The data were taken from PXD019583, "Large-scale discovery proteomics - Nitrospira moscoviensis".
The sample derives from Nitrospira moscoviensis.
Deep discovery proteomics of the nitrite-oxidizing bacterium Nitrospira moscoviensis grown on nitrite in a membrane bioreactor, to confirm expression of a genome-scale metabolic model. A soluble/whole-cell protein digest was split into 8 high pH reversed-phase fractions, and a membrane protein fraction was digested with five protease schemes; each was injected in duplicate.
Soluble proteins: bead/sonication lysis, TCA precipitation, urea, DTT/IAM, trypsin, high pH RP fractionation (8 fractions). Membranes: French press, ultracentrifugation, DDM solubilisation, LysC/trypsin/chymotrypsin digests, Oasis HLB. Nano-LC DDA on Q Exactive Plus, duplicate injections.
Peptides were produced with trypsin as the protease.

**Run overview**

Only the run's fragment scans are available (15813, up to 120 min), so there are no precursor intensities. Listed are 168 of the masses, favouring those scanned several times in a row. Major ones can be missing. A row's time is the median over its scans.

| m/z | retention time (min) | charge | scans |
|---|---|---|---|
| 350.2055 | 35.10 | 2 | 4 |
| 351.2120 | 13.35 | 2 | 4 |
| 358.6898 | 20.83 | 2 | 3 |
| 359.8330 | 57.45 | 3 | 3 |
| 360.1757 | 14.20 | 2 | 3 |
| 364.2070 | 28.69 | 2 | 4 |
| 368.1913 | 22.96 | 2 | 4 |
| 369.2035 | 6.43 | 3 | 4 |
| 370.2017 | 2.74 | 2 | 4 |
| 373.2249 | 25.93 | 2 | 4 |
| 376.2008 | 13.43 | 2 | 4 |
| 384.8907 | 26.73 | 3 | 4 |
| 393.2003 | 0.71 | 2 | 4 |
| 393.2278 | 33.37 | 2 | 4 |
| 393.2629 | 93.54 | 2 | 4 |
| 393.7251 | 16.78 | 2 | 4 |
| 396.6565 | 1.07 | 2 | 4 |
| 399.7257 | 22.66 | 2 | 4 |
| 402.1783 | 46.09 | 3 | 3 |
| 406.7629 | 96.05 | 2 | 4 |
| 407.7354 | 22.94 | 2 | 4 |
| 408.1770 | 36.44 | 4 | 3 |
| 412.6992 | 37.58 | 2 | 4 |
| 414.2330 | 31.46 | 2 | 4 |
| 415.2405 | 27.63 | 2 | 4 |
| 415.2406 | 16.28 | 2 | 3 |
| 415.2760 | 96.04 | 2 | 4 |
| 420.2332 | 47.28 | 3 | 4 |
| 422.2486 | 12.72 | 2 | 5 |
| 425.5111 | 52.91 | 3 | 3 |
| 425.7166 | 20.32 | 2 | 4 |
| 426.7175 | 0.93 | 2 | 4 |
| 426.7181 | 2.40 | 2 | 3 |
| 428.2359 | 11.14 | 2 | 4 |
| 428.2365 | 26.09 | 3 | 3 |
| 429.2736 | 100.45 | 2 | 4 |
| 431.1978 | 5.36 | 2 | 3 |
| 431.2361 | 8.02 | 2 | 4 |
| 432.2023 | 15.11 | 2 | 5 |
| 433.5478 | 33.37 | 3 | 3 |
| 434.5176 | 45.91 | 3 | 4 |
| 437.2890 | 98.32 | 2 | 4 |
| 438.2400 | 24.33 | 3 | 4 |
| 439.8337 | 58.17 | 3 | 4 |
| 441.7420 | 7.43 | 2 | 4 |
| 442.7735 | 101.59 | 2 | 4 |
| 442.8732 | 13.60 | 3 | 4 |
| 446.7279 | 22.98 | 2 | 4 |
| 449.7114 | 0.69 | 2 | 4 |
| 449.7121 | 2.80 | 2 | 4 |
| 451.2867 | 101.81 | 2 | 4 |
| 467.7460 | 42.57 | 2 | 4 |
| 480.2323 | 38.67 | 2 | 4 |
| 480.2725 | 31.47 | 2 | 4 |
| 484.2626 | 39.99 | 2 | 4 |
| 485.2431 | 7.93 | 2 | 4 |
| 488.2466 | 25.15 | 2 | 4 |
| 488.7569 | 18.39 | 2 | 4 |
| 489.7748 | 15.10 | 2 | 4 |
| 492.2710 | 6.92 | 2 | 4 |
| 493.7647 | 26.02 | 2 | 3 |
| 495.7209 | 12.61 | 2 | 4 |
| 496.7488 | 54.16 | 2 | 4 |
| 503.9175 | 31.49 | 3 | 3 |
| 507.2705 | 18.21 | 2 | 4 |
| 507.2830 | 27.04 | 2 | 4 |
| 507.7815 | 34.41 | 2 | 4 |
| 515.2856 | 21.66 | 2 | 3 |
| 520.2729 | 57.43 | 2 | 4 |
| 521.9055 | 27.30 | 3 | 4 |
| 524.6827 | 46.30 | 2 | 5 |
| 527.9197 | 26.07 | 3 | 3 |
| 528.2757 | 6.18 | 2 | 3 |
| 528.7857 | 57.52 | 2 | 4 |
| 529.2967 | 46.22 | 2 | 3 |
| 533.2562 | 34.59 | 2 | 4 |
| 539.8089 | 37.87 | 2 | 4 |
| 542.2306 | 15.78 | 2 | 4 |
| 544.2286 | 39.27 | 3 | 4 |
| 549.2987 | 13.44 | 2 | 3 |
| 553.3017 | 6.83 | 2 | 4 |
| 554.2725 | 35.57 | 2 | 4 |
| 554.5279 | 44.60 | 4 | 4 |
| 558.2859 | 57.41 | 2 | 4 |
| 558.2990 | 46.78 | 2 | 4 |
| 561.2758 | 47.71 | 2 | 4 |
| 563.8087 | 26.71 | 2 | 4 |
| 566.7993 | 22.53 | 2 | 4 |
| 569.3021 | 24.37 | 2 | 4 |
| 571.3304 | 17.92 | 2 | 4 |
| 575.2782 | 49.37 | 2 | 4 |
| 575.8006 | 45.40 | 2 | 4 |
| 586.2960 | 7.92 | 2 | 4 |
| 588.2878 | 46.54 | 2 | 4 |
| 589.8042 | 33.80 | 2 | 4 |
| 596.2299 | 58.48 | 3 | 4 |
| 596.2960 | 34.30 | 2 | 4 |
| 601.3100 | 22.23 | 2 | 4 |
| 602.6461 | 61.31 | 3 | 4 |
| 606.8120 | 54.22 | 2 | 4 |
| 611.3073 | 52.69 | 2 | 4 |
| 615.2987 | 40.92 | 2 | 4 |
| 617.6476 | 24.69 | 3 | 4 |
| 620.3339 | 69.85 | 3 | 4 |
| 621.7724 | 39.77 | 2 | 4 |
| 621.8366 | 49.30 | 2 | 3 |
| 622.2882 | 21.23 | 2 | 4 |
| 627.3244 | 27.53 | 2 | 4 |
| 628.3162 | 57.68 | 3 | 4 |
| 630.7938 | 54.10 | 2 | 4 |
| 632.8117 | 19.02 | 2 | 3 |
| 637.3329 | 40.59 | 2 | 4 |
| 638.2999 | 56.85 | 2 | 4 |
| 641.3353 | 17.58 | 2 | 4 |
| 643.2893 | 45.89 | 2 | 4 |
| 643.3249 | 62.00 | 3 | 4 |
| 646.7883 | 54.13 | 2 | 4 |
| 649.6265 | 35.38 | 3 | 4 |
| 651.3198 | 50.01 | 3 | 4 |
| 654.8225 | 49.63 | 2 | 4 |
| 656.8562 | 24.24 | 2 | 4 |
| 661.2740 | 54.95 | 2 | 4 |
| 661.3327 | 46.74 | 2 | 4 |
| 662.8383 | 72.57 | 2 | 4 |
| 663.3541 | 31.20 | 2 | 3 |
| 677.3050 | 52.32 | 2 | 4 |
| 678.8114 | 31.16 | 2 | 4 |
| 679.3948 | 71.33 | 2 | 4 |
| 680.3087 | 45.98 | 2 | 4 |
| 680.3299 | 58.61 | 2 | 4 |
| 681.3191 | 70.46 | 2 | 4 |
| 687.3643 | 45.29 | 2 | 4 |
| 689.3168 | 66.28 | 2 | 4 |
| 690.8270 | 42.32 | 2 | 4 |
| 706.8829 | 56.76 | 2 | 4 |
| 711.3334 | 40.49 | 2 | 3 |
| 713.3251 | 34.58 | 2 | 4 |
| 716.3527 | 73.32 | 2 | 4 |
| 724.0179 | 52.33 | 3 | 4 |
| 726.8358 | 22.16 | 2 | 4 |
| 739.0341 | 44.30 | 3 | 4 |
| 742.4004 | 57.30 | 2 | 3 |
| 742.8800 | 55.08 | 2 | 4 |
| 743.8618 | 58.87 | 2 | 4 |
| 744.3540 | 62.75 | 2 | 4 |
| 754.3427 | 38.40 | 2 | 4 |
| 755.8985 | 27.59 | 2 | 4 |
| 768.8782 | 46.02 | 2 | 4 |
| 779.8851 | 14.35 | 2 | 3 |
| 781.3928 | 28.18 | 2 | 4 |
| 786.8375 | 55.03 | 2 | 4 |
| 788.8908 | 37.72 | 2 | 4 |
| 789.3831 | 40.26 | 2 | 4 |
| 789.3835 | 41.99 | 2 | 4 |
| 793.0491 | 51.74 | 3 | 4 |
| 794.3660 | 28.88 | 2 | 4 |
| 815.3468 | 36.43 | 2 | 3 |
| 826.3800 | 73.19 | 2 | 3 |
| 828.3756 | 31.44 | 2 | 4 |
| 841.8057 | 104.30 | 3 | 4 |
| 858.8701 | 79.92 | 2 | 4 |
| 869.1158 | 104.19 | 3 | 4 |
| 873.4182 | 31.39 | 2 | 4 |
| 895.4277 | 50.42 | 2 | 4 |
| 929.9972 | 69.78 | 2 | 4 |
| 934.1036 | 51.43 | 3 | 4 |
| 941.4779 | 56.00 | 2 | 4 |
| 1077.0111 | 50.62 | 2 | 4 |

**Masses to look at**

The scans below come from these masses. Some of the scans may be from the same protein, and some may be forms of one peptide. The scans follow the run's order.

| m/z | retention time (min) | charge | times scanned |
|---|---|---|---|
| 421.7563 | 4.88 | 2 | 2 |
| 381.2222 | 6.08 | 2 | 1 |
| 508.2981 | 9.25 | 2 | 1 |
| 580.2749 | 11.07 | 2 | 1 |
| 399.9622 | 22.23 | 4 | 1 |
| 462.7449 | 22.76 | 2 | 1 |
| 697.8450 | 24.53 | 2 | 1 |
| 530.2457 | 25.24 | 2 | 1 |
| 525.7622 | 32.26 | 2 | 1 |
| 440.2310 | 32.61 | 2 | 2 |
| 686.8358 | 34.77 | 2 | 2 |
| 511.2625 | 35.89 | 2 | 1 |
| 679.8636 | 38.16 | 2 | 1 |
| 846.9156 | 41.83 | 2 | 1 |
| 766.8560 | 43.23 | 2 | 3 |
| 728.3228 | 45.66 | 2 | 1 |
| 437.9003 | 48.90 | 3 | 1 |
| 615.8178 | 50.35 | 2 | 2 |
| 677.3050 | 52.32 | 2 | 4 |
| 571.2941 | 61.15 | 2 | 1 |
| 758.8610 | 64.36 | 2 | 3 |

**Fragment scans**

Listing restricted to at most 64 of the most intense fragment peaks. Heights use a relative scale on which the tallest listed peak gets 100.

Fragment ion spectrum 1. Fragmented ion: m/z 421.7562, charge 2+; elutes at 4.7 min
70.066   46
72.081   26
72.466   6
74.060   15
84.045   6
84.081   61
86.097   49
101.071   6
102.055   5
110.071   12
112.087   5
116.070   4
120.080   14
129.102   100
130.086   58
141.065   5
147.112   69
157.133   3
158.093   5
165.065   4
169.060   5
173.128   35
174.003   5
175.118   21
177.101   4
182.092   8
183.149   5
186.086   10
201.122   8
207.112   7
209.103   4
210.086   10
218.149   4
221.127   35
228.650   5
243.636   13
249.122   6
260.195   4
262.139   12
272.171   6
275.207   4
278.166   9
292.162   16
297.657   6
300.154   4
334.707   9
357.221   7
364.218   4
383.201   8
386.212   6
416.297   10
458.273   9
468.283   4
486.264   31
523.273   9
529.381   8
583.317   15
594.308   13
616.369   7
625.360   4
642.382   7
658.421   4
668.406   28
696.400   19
Assignments: y1 at 147.112, y2 at 260.195, b2 at 201.122, b3 at 357.221, b4 at 486.264, b4++ at 243.636, b5 at 583.317, b5++ at 292.162, b6 at 696.400, y1-H2O at 129.102, y1-NH3 at 130.086, y4-H2O at 468.283, y5-NH3 at 625.360, a1 at 74.060, a2 at 173.128, a4 at 458.273, a6 at 668.406, int REP at 383.201, imm. P at 70.066, imm. V at 72.081, imm. E-H2O at 84.045, imm. K-NH3 at 84.081, imm. L/I at 86.097, imm. E at 102.055, imm. R-NH3 at 112.087
Peptide: TVREPLK (confidence 98%)

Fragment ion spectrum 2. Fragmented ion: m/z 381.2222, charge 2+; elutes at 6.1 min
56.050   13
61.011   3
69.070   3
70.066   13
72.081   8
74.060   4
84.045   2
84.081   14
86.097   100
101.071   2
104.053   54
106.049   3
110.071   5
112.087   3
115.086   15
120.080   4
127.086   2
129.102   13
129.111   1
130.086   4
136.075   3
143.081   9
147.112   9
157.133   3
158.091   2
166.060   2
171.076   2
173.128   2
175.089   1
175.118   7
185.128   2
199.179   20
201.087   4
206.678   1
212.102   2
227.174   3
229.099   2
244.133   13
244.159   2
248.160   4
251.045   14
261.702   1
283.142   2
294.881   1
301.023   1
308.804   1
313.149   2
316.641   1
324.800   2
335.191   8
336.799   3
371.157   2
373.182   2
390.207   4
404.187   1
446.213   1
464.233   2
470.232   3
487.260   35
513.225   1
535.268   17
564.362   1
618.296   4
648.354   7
Assignments: y1 at 147.112, y2 at 248.160, y3 at 335.191, y4 at 464.233, y5 at 535.268, y6 at 648.354, b2 at 227.174, y1-H2O at 129.102, y1-NH3 at 130.086, a2 at 199.179, imm. T at 74.060, imm. E-H2O at 84.045, imm. K-NH3 at 84.081, imm. L/I at 86.097
Peptide: ILAESTK (confidence 99%)

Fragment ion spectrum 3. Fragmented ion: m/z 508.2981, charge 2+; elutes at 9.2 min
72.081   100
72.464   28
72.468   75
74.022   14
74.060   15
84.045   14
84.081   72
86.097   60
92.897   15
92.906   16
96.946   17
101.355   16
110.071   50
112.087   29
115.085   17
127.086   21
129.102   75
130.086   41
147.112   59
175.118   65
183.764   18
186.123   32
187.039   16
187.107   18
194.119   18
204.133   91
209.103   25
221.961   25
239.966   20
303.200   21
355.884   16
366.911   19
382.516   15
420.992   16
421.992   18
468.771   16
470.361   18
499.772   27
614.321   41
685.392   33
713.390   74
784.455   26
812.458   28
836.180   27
Assignments: y1 at 147.112, y2 at 204.133, y3 at 303.200, b5 at 614.321, b6 at 713.390, b7 at 812.458, y1-H2O at 129.102, y1-NH3 at 130.086, y2-H2O at 186.123, y2-NH3 at 187.107, a6 at 685.392, imm. V at 72.081, imm. T at 74.060, imm. E-H2O at 84.045, imm. K-NH3 at 84.081, imm. R-NH3 at 112.087
Peptide: RQVETVVGK (confidence 98%)

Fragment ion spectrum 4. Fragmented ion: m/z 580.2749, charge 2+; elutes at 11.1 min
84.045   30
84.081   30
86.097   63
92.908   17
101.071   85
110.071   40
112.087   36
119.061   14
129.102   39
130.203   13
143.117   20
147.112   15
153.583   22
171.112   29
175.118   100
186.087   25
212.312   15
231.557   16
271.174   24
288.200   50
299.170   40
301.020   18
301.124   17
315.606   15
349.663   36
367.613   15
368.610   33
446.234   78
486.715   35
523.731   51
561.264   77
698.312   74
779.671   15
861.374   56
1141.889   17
Assignments: y1 at 175.118, y4 at 446.234, y5 at 561.264, y6 at 698.312, y6++ at 349.663, y7 at 861.374, y9++ at 523.731, b2 at 171.112, b3 at 299.170, y8-NH3++ at 486.715, a2 at 143.117, a3 at 271.174, int GQ at 186.087, imm. E-H2O at 84.045, imm. L/I at 86.097, imm. Q at 101.071, imm. H at 110.071, imm. R-NH3 at 112.087
Peptide: LGQYHDAAER (confidence 99%)

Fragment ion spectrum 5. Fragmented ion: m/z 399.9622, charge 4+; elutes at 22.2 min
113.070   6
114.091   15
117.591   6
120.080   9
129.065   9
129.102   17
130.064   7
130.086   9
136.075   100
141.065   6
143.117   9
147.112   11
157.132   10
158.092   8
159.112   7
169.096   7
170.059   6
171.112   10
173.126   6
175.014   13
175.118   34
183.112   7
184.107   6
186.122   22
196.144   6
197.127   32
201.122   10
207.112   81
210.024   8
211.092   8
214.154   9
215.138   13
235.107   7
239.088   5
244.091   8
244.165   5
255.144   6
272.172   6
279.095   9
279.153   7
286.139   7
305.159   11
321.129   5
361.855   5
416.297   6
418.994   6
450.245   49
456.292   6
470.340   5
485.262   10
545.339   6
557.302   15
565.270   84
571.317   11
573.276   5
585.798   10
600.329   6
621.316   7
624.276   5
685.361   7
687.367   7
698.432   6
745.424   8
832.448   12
Assignments: y1 at 147.112, y3 at 416.297, y4 at 545.339, y6 at 745.424, y7 at 832.448, y8++ at 485.262, y9+++ at 361.855, y10++ at 585.798, y11++ at 621.316, y1-H2O at 129.102, y1-NH3 at 130.086, a2 at 215.138
Peptide: ELIASNHSAEEIRK (confidence 90%)

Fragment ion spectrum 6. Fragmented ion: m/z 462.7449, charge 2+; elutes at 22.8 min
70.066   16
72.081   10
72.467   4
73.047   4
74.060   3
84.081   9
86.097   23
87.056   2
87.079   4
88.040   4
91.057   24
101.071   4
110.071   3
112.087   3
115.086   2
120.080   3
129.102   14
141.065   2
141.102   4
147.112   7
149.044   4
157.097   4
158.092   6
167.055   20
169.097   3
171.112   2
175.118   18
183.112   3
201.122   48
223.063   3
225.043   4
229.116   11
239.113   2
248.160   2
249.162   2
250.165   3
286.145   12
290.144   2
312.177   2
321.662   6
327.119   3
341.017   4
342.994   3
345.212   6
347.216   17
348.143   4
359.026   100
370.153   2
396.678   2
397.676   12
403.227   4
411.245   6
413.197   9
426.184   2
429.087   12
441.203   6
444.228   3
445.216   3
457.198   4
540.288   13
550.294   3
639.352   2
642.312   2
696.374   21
Assignments: y1 at 175.118, y2 at 312.177, y3 at 411.245, y4 at 540.288, y5 at 639.352, y6 at 696.374, b2 at 229.116, b3 at 286.145, y1-NH3 at 158.092, a1 at 88.040, a2 at 201.122, imm. V at 72.081, imm. L/I at 86.097, imm. H at 110.071, imm. R-NH3 at 112.087
Peptide: DLGVEVHR (confidence 99%)

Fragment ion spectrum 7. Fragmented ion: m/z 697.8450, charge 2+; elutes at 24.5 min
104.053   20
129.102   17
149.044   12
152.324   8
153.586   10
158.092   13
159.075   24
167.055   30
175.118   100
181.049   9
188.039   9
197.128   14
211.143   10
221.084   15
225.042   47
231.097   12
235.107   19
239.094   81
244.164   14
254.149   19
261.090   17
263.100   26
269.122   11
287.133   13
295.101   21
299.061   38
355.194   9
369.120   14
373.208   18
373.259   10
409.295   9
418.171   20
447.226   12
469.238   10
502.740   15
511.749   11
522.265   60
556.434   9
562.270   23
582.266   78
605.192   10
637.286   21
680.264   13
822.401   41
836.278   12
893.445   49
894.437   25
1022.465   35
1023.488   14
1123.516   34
Assignments: y1 at 175.118, y4 at 522.265, y5 at 637.286, y7 at 822.401, y8 at 893.445, y8++ at 447.226, y9++ at 511.749, y10++ at 562.270, b2 at 159.075, b4 at 373.208, y1-NH3 at 158.092, y9-H2O++ at 502.740, b3-H2O at 254.149, b4-H2O at 355.194, a3 at 244.164
Peptide: GTLTEAGKDSPYR (confidence 99%)

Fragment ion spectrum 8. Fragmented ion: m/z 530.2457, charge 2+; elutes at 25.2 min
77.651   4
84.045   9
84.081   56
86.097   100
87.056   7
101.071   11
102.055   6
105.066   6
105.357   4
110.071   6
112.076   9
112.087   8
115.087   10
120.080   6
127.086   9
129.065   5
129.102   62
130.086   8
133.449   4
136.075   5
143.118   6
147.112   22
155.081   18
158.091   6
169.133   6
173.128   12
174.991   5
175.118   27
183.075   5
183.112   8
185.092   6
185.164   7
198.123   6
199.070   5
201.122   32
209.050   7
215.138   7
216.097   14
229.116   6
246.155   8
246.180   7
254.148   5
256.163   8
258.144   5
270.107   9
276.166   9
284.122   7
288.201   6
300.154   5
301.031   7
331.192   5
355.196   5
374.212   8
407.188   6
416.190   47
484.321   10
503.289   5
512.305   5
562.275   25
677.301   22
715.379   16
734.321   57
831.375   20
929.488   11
Assignments: y1 at 175.118, y2 at 246.155, y3 at 374.212, y5 at 562.275, y6 at 677.301, y7 at 734.321, y8 at 831.375, y8++ at 416.190, b2 at 229.116, y1-NH3 at 158.091, y8-H2O++ at 407.188, a2 at 201.122, int PG-CO at 127.086, int PG at 155.081, int DPG at 270.107, imm. Q-NH3 at 84.045, imm. L/I at 86.097, imm. Q at 101.071, imm. R-NH3 at 112.087
Peptide: LDPGDGMQAR (confidence 99%)

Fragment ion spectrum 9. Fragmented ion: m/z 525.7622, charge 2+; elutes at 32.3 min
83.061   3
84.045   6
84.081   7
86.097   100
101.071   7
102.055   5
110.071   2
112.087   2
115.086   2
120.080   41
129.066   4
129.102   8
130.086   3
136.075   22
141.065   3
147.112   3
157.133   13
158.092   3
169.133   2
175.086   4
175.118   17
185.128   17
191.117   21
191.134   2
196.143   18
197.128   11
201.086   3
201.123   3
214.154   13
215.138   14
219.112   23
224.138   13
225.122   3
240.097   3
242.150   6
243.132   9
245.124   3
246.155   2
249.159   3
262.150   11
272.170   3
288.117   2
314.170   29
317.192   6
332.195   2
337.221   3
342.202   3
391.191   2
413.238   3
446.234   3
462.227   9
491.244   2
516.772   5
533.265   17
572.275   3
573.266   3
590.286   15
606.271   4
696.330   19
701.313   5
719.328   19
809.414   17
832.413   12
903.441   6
Assignments: y1 at 175.118, y2 at 262.150, y3 at 391.191, y4 at 462.227, y5 at 590.286, y6 at 719.328, y7 at 832.413, y8 at 903.441, b2 at 219.112, b3 at 332.195, y1-NH3 at 158.092, y2-NH3 at 245.124, y6-H2O at 701.313, a2 at 191.117, int AI-CO at 157.133, int AI at 185.128, int AE at 201.086, int IE-CO at 215.138, int IE-H2O at 225.122, int IE at 243.132, int AES at 288.117, int AIE at 314.170, imm. E-H2O at 84.045, imm. L/I at 86.097, imm. Q at 101.071, imm. E at 102.055, imm. R-NH3 at 112.087, imm. F at 120.080
Peptide: FAIEQAESR (confidence 99%)
Apparently also in the isolation window: QLLYSEAAR, charge 2, m/z 525.78; its peaks: b2 at 242.150, y2 at 246.155, y3 at 317.192, y4 at 446.234, y5 at 533.265, y6 at 696.330, y7 at 809.414

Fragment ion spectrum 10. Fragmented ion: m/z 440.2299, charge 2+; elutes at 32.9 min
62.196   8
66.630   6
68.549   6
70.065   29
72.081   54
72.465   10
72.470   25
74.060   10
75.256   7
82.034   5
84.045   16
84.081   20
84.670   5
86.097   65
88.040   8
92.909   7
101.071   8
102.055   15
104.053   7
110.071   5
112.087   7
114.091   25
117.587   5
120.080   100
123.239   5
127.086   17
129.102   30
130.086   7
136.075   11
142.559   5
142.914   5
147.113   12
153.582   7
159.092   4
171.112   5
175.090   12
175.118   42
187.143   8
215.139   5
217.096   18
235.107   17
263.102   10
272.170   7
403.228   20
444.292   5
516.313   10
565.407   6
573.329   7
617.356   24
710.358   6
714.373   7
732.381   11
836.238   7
Assignments: y1 at 175.118, y3 at 403.228, y4 at 516.313, y5 at 617.356, y6 at 732.381, b2 at 263.102, y6-H2O at 714.373, a2 at 235.107, int TL-CO at 187.143, int TL at 215.139, imm. V at 72.081, imm. T at 74.060, imm. E-H2O at 84.045, imm. L/I at 86.097, imm. D at 88.040, imm. E at 102.055, imm. R-NH3 at 112.087, imm. F at 120.080
Peptide: FDTLVER (confidence 98%)

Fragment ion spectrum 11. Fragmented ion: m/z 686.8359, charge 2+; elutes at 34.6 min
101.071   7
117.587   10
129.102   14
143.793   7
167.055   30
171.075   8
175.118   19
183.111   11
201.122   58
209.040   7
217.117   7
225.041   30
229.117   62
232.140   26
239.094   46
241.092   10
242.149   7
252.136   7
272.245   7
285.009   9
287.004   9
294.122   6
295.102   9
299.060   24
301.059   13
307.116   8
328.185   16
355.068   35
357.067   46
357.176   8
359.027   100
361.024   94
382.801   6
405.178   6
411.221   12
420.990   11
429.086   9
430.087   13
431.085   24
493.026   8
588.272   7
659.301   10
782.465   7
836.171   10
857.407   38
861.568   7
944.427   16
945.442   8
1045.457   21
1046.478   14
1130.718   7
Assignments: y1 at 175.118, y2 at 232.140, y6 at 588.272, y7 at 659.301, y9 at 857.407, b2 at 229.117, b3 at 328.185, b4-H2O at 411.221, a2 at 201.122, int SPTA at 357.176
Peptide: DIVTSPTASGPDGR (confidence 99%)

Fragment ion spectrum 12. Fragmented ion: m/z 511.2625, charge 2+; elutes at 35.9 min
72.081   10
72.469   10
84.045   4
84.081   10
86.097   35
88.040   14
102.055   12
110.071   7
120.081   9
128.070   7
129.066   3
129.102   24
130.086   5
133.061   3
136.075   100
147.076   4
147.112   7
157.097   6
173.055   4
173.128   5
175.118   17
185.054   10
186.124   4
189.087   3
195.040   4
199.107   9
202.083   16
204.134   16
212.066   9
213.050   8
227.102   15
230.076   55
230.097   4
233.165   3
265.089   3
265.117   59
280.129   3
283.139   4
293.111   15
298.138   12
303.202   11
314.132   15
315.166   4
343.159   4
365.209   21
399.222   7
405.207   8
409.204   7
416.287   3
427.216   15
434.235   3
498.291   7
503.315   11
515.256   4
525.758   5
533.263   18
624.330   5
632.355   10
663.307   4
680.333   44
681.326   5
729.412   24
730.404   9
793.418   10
Assignments: y1 at 147.112, y2 at 204.134, y3 at 303.202, y4 at 416.287, y5 at 503.315, y6 at 632.355, y7 at 729.412, y7++ at 365.209, b2 at 293.111, y1-H2O at 129.102, y1-NH3 at 130.086, y2-H2O at 186.124, a2 at 265.117, int VG at 157.097, int EP-CO at 199.107, int EP at 227.102, int PES at 314.132, int PESL at 427.216, imm. V at 72.081, imm. E-H2O at 84.045, imm. K-NH3 at 84.081, imm. L/I at 86.097, imm. E at 102.055, imm. Y at 136.075
Peptide: YEPESLVGK (confidence 99%)

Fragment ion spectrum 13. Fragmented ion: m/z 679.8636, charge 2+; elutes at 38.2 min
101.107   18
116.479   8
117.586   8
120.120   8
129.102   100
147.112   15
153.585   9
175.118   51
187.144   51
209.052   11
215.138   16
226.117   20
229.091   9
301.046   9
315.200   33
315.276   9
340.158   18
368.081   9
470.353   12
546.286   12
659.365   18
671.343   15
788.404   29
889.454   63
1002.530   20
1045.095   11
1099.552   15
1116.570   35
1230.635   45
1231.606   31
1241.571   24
Assignments: y1 at 175.118, y4 at 546.286, y5 at 659.365, y6 at 788.404, y7 at 889.454, y8 at 1002.530, y9 at 1116.570, y10 at 1230.635, y9-NH3 at 1099.552, b2-NH3 at 226.117, b3-NH3 at 340.158, a1 at 101.107, parent-NH3++ at 671.343, int LT-CO at 187.144, int LT at 215.138, int NN at 229.091
Peptide: KNNLTELELER (confidence 99%)

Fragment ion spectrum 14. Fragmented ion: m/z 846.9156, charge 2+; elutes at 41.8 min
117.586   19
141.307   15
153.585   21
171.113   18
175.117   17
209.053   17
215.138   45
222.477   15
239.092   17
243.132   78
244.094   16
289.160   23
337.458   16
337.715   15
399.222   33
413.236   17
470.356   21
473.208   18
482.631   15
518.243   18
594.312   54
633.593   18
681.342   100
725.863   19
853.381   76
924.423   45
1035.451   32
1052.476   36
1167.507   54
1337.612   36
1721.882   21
Assignments: y1 at 175.117, y2 at 289.160, y5 at 594.312, y6 at 681.342, y8 at 853.381, y9 at 924.423, y10 at 1052.476, y11 at 1167.507, y13 at 1337.612, y14++ at 725.863, b2 at 243.132, b4 at 413.236, y10-NH3 at 1035.451, a2 at 215.138, int LG at 171.113, int LGLD at 399.222
Peptide: LELGLDQAGDSPAHNR (confidence 99%)

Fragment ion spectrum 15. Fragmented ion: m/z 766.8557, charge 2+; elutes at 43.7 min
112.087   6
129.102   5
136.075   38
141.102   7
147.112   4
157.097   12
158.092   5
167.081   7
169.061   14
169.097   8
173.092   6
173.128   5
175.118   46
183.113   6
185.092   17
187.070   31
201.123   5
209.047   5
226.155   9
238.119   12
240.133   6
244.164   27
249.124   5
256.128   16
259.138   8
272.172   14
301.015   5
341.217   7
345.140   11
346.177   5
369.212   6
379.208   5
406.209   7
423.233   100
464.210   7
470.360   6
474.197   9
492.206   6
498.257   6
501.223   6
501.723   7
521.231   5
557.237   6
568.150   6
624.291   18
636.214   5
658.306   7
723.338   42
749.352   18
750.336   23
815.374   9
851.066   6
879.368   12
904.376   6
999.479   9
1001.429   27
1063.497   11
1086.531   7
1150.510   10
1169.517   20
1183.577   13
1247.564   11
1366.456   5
Assignments: y1 at 147.112, y2 at 244.164, y6 at 750.336, y7 at 879.368, y9 at 1063.497, y10 at 1150.510, y11 at 1247.564, y11++ at 624.291, b2 at 187.070, y1-H2O at 129.102, y2-H2O at 226.155, y7-CH4SO at 815.374, y10-CH4SO at 1086.531, y11-CH4SO at 1183.577, b2-H2O at 169.061, int PSA-H2O at 238.119, int PSA at 256.128, int PSAI at 369.212, int PSAIE at 498.257
Peptide: EGVPSAIEEM(+15.99)TEPK (confidence 99%)

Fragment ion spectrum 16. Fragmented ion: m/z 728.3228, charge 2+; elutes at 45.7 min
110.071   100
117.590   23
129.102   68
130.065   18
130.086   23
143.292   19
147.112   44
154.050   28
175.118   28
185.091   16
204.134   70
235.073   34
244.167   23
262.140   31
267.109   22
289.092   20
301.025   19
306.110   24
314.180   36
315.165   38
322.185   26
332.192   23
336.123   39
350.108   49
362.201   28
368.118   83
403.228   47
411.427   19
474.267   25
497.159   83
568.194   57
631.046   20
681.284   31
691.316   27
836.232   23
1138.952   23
Assignments: y1 at 147.112, y2 at 204.134, y3 at 332.192, y4 at 403.228, y5 at 474.267, b3 at 368.118, b4 at 497.159, b5 at 568.194, b6 at 681.284, y1-H2O at 129.102, y1-NH3 at 130.086, y3-H2O at 314.180, y3-NH3 at 315.165, b3-H2O at 350.108, int HE at 267.109, imm. H at 110.071
Peptide: DDHEALDWAAQGK (confidence 99%)

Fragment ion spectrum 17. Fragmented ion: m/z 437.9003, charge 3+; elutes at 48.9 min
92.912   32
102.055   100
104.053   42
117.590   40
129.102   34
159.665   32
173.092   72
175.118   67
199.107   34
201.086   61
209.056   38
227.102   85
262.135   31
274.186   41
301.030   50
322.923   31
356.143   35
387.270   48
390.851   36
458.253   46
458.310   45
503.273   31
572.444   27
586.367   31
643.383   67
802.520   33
Assignments: y1 at 175.118, y2 at 274.186, y3 at 387.270, y4 at 458.310, y5 at 586.367, y6 at 643.383, b2 at 201.086, a2 at 173.092, int EEP at 356.143, imm. E at 102.055
Peptide: AEEPEIGQALVR (confidence 99%)

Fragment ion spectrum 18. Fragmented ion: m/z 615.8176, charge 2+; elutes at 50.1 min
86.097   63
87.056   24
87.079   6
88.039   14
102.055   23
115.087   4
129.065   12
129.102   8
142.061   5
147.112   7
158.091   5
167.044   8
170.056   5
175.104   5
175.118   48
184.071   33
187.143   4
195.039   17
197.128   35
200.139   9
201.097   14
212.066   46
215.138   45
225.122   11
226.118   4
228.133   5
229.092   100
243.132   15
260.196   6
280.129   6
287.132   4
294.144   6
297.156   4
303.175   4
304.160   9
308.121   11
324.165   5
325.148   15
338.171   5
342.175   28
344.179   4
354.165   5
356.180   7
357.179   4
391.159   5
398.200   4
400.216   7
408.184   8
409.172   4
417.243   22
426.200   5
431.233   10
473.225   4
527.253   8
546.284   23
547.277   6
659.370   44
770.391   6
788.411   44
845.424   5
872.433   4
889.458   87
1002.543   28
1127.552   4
Against scan 13, this peptide measures about 128.09 Da lighter. Recurring here: scan 13's y1, y4, y5, y6, y7 and y8.
Assignments: y1 at 175.118, y2 at 304.160, y3 at 417.243, y4 at 546.284, y5 at 659.370, y6 at 788.411, y7 at 889.458, y8 at 1002.543, b2 at 229.092, b3 at 342.175, y1-NH3 at 158.091, y2-NH3 at 287.132, y3-NH3 at 400.216, y7-NH3 at 872.433, b2-NH3 at 212.066, b3-H2O at 324.165, b3-NH3 at 325.148, b4-NH3 at 426.200, a1 at 87.056, a2 at 201.097, int LT-CO at 187.143, int LT-H2O at 197.128, int NL-CO at 200.139, int LT at 215.138, int EL-H2O at 225.122, int NL at 228.133, int EL at 243.132, int LTE at 344.179, int TELE at 473.225, imm. L/I at 86.097, imm. E at 102.055
Peptide: NNLTELELER (confidence 99%)

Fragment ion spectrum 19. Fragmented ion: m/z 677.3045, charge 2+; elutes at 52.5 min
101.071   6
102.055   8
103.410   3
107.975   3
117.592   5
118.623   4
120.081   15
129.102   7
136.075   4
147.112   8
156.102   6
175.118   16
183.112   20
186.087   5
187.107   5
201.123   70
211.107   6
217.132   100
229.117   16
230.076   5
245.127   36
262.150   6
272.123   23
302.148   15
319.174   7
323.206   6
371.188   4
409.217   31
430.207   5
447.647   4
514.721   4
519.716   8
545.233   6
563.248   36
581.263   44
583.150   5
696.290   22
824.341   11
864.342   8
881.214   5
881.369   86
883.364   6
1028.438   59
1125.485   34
Assignments: y1 at 175.118, y2 at 262.150, y3 at 409.217, y5 at 581.263, y6 at 696.290, y7 at 824.341, y8 at 881.369, y9 at 1028.438, y9++ at 514.721, y10 at 1125.485, y10++ at 563.248, b2 at 229.117, y2-NH3 at 245.127, y8-NH3 at 864.342, b2-H2O at 211.107, a1 at 102.055, a2 at 201.123, int GQ at 186.087, int PFG at 302.148, int PFGQ at 430.207, int PFGQD at 545.233, imm. Q at 101.071, imm. F at 120.081
Peptide: EVPFGQDGDFSR (confidence 99%)

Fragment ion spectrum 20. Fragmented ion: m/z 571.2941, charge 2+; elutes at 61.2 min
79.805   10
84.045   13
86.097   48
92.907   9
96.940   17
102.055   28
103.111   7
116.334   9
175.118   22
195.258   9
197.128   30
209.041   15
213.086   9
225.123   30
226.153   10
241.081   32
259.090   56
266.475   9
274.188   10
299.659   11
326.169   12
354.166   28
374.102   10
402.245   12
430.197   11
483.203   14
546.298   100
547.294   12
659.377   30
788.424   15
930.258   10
Assignments: y1 at 175.118, y2 at 274.188, y4 at 402.245, y6 at 546.298, y7 at 659.377, y8 at 788.424, b2 at 225.123, b3 at 354.166, b4 at 483.203, a1 at 84.045, a2 at 197.128, a3 at 326.169, int EE-H2O at 241.081, int EE at 259.090, imm. L/I at 86.097, imm. E at 102.055
Peptide: (-17.03)-QLEEIGSGAVR (confidence 99%)

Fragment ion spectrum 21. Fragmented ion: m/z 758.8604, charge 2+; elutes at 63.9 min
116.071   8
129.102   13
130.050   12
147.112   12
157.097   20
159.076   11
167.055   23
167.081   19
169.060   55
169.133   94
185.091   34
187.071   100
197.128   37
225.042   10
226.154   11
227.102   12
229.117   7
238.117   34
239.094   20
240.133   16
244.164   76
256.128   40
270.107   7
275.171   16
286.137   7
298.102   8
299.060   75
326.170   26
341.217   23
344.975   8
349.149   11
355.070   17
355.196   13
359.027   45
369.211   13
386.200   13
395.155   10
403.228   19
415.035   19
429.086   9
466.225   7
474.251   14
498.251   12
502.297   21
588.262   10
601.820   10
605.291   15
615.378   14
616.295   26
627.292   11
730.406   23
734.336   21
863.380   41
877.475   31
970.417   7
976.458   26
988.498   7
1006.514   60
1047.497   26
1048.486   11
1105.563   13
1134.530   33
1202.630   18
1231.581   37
Relative to scan 15, the neutral mass is about 15.99 Da lighter. The peaks in common include scan 15's b2, y1 and y2. Moved by the same mass: that scan's y6 to 734.336, y7 to 863.380, y9 to 1047.497, y10 to 1134.530, y11 to 1231.581.
Assignments: y1 at 147.112, y2 at 244.164, y4 at 474.251, y5 at 605.291, y6 at 734.336, y7 at 863.380, y8 at 976.458, y9 at 1047.497, y10 at 1134.530, y11 at 1231.581, y11++ at 616.295, b2 at 187.071, b3 at 286.137, y1-H2O at 129.102, y2-H2O at 226.154, y3-H2O at 355.196, y5-NH3 at 588.262, b2-H2O at 169.060, a2 at 159.076, int PSA-H2O at 238.117, int PSA at 256.128, int PSAI at 369.211, int PSAIE at 498.251, int PSAIEE at 627.292
Peptide: EGVPSAIEEMTEPK (confidence 99%)
Apparently also in the isolation window: EGEPVEFDIVQGAK, charge 2, m/z 759.38; its peaks: y3 at 275.171, y4 at 403.228, y5 at 502.297, y6 at 615.378, y7 at 730.406, y8 at 877.475, y9 at 1006.514, y11 at 1202.630

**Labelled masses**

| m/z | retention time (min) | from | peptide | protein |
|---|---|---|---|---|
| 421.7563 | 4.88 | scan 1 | TVREPLK | Methylaspartate mutase (A0A0K2GFF6) |
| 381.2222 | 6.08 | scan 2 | ILAESTK | accB |
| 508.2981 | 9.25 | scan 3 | RQVETVVGK | lpd |
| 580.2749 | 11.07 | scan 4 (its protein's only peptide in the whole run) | LGQYHDAAER | Uncharacterized protein (A0A0K2GJT0) (rests on one peptide) |
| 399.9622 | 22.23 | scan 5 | ELIASNHSAEEIRK | purF |
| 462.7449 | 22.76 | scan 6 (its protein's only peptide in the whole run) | DLGVEVHR | ffh (rests on one peptide) |
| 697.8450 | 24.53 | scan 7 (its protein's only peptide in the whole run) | GTLTEAGKDSPYR | glnS (rests on one peptide) |
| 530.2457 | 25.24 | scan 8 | LDPGDGMQAR | Glycoside hydrolase, family 57 (A0A0K2GH10) |
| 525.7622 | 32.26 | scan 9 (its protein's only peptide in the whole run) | FAIEQAESR | cobD (rests on one peptide) |
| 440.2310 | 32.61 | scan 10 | FDTLVER | lpd |
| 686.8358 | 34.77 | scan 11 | DIVTSPTASGPDGR | Hemoglobin-like protein HbN (Modular protein) (Modular protein) (A0A0K2GHS1) (or a close relative) |
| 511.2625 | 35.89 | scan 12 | YEPESLVGK | metG |
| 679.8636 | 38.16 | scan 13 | KNNLTELELER | accB |
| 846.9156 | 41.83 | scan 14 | LELGLDQAGDSPAHNR | DUF1015 domain-containing protein (A0A0K2GH05) |
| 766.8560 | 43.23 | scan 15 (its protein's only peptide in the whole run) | EGVPSAIEEM(+15.99)TEPK | NAD-dependent aldehyde dehydrogenase (A0A0K2GIB6) (rests on one peptide) |
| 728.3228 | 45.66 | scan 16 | DDHEALDWAAQGK | DUF1015 domain-containing protein (A0A0K2GH05) |
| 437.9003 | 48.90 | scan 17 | AEEPEIGQALVR | merA |
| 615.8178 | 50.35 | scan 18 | NNLTELELER | accB |
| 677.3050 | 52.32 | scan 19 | EVPFGQDGDFSR | metG |
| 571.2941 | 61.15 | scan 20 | (-17.03)-QLEEIGSGAVR | Glycoside hydrolase, family 57 (A0A0K2GH10) |
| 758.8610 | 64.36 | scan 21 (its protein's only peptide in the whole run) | EGVPSAIEEMTEPK | NAD-dependent aldehyde dehydrogenase (A0A0K2GIB6) (rests on one peptide) |

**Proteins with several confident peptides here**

- Scans 2, 13 and 18: 3 peptides of Biotin carboxyl carrier protein of acetyl-CoA carboxylase (accB, A0A0K2GC14). These scans cover residues 50-60 and 166-172 of its 189 residues.
- Scans 3 and 10: 2 peptides of Dihydrolipoyl dehydrogenase (lpd, A0A0K2GHL2). These scans cover residues 88-96 and 235-241 of its 471 residues.
- Scans 8 and 20: 2 peptides of Glycoside hydrolase, family 57 (NITMOv2_3743, A0A0K2GH10). These scans cover residues 64-74 and 612-621 of its 733 residues.
- Scans 12 and 19: 2 peptides of Methionine--tRNA ligase (metG, A0A0K2GGT8). These scans cover residues 330-341 and 607-615 of its 662 residues.
- Scans 14 and 16: 2 peptides of DUF1015 domain-containing protein (NITMOv2_3738, A0A0K2GH05). These scans cover residues 50-65 and 381-393 of its 440 residues.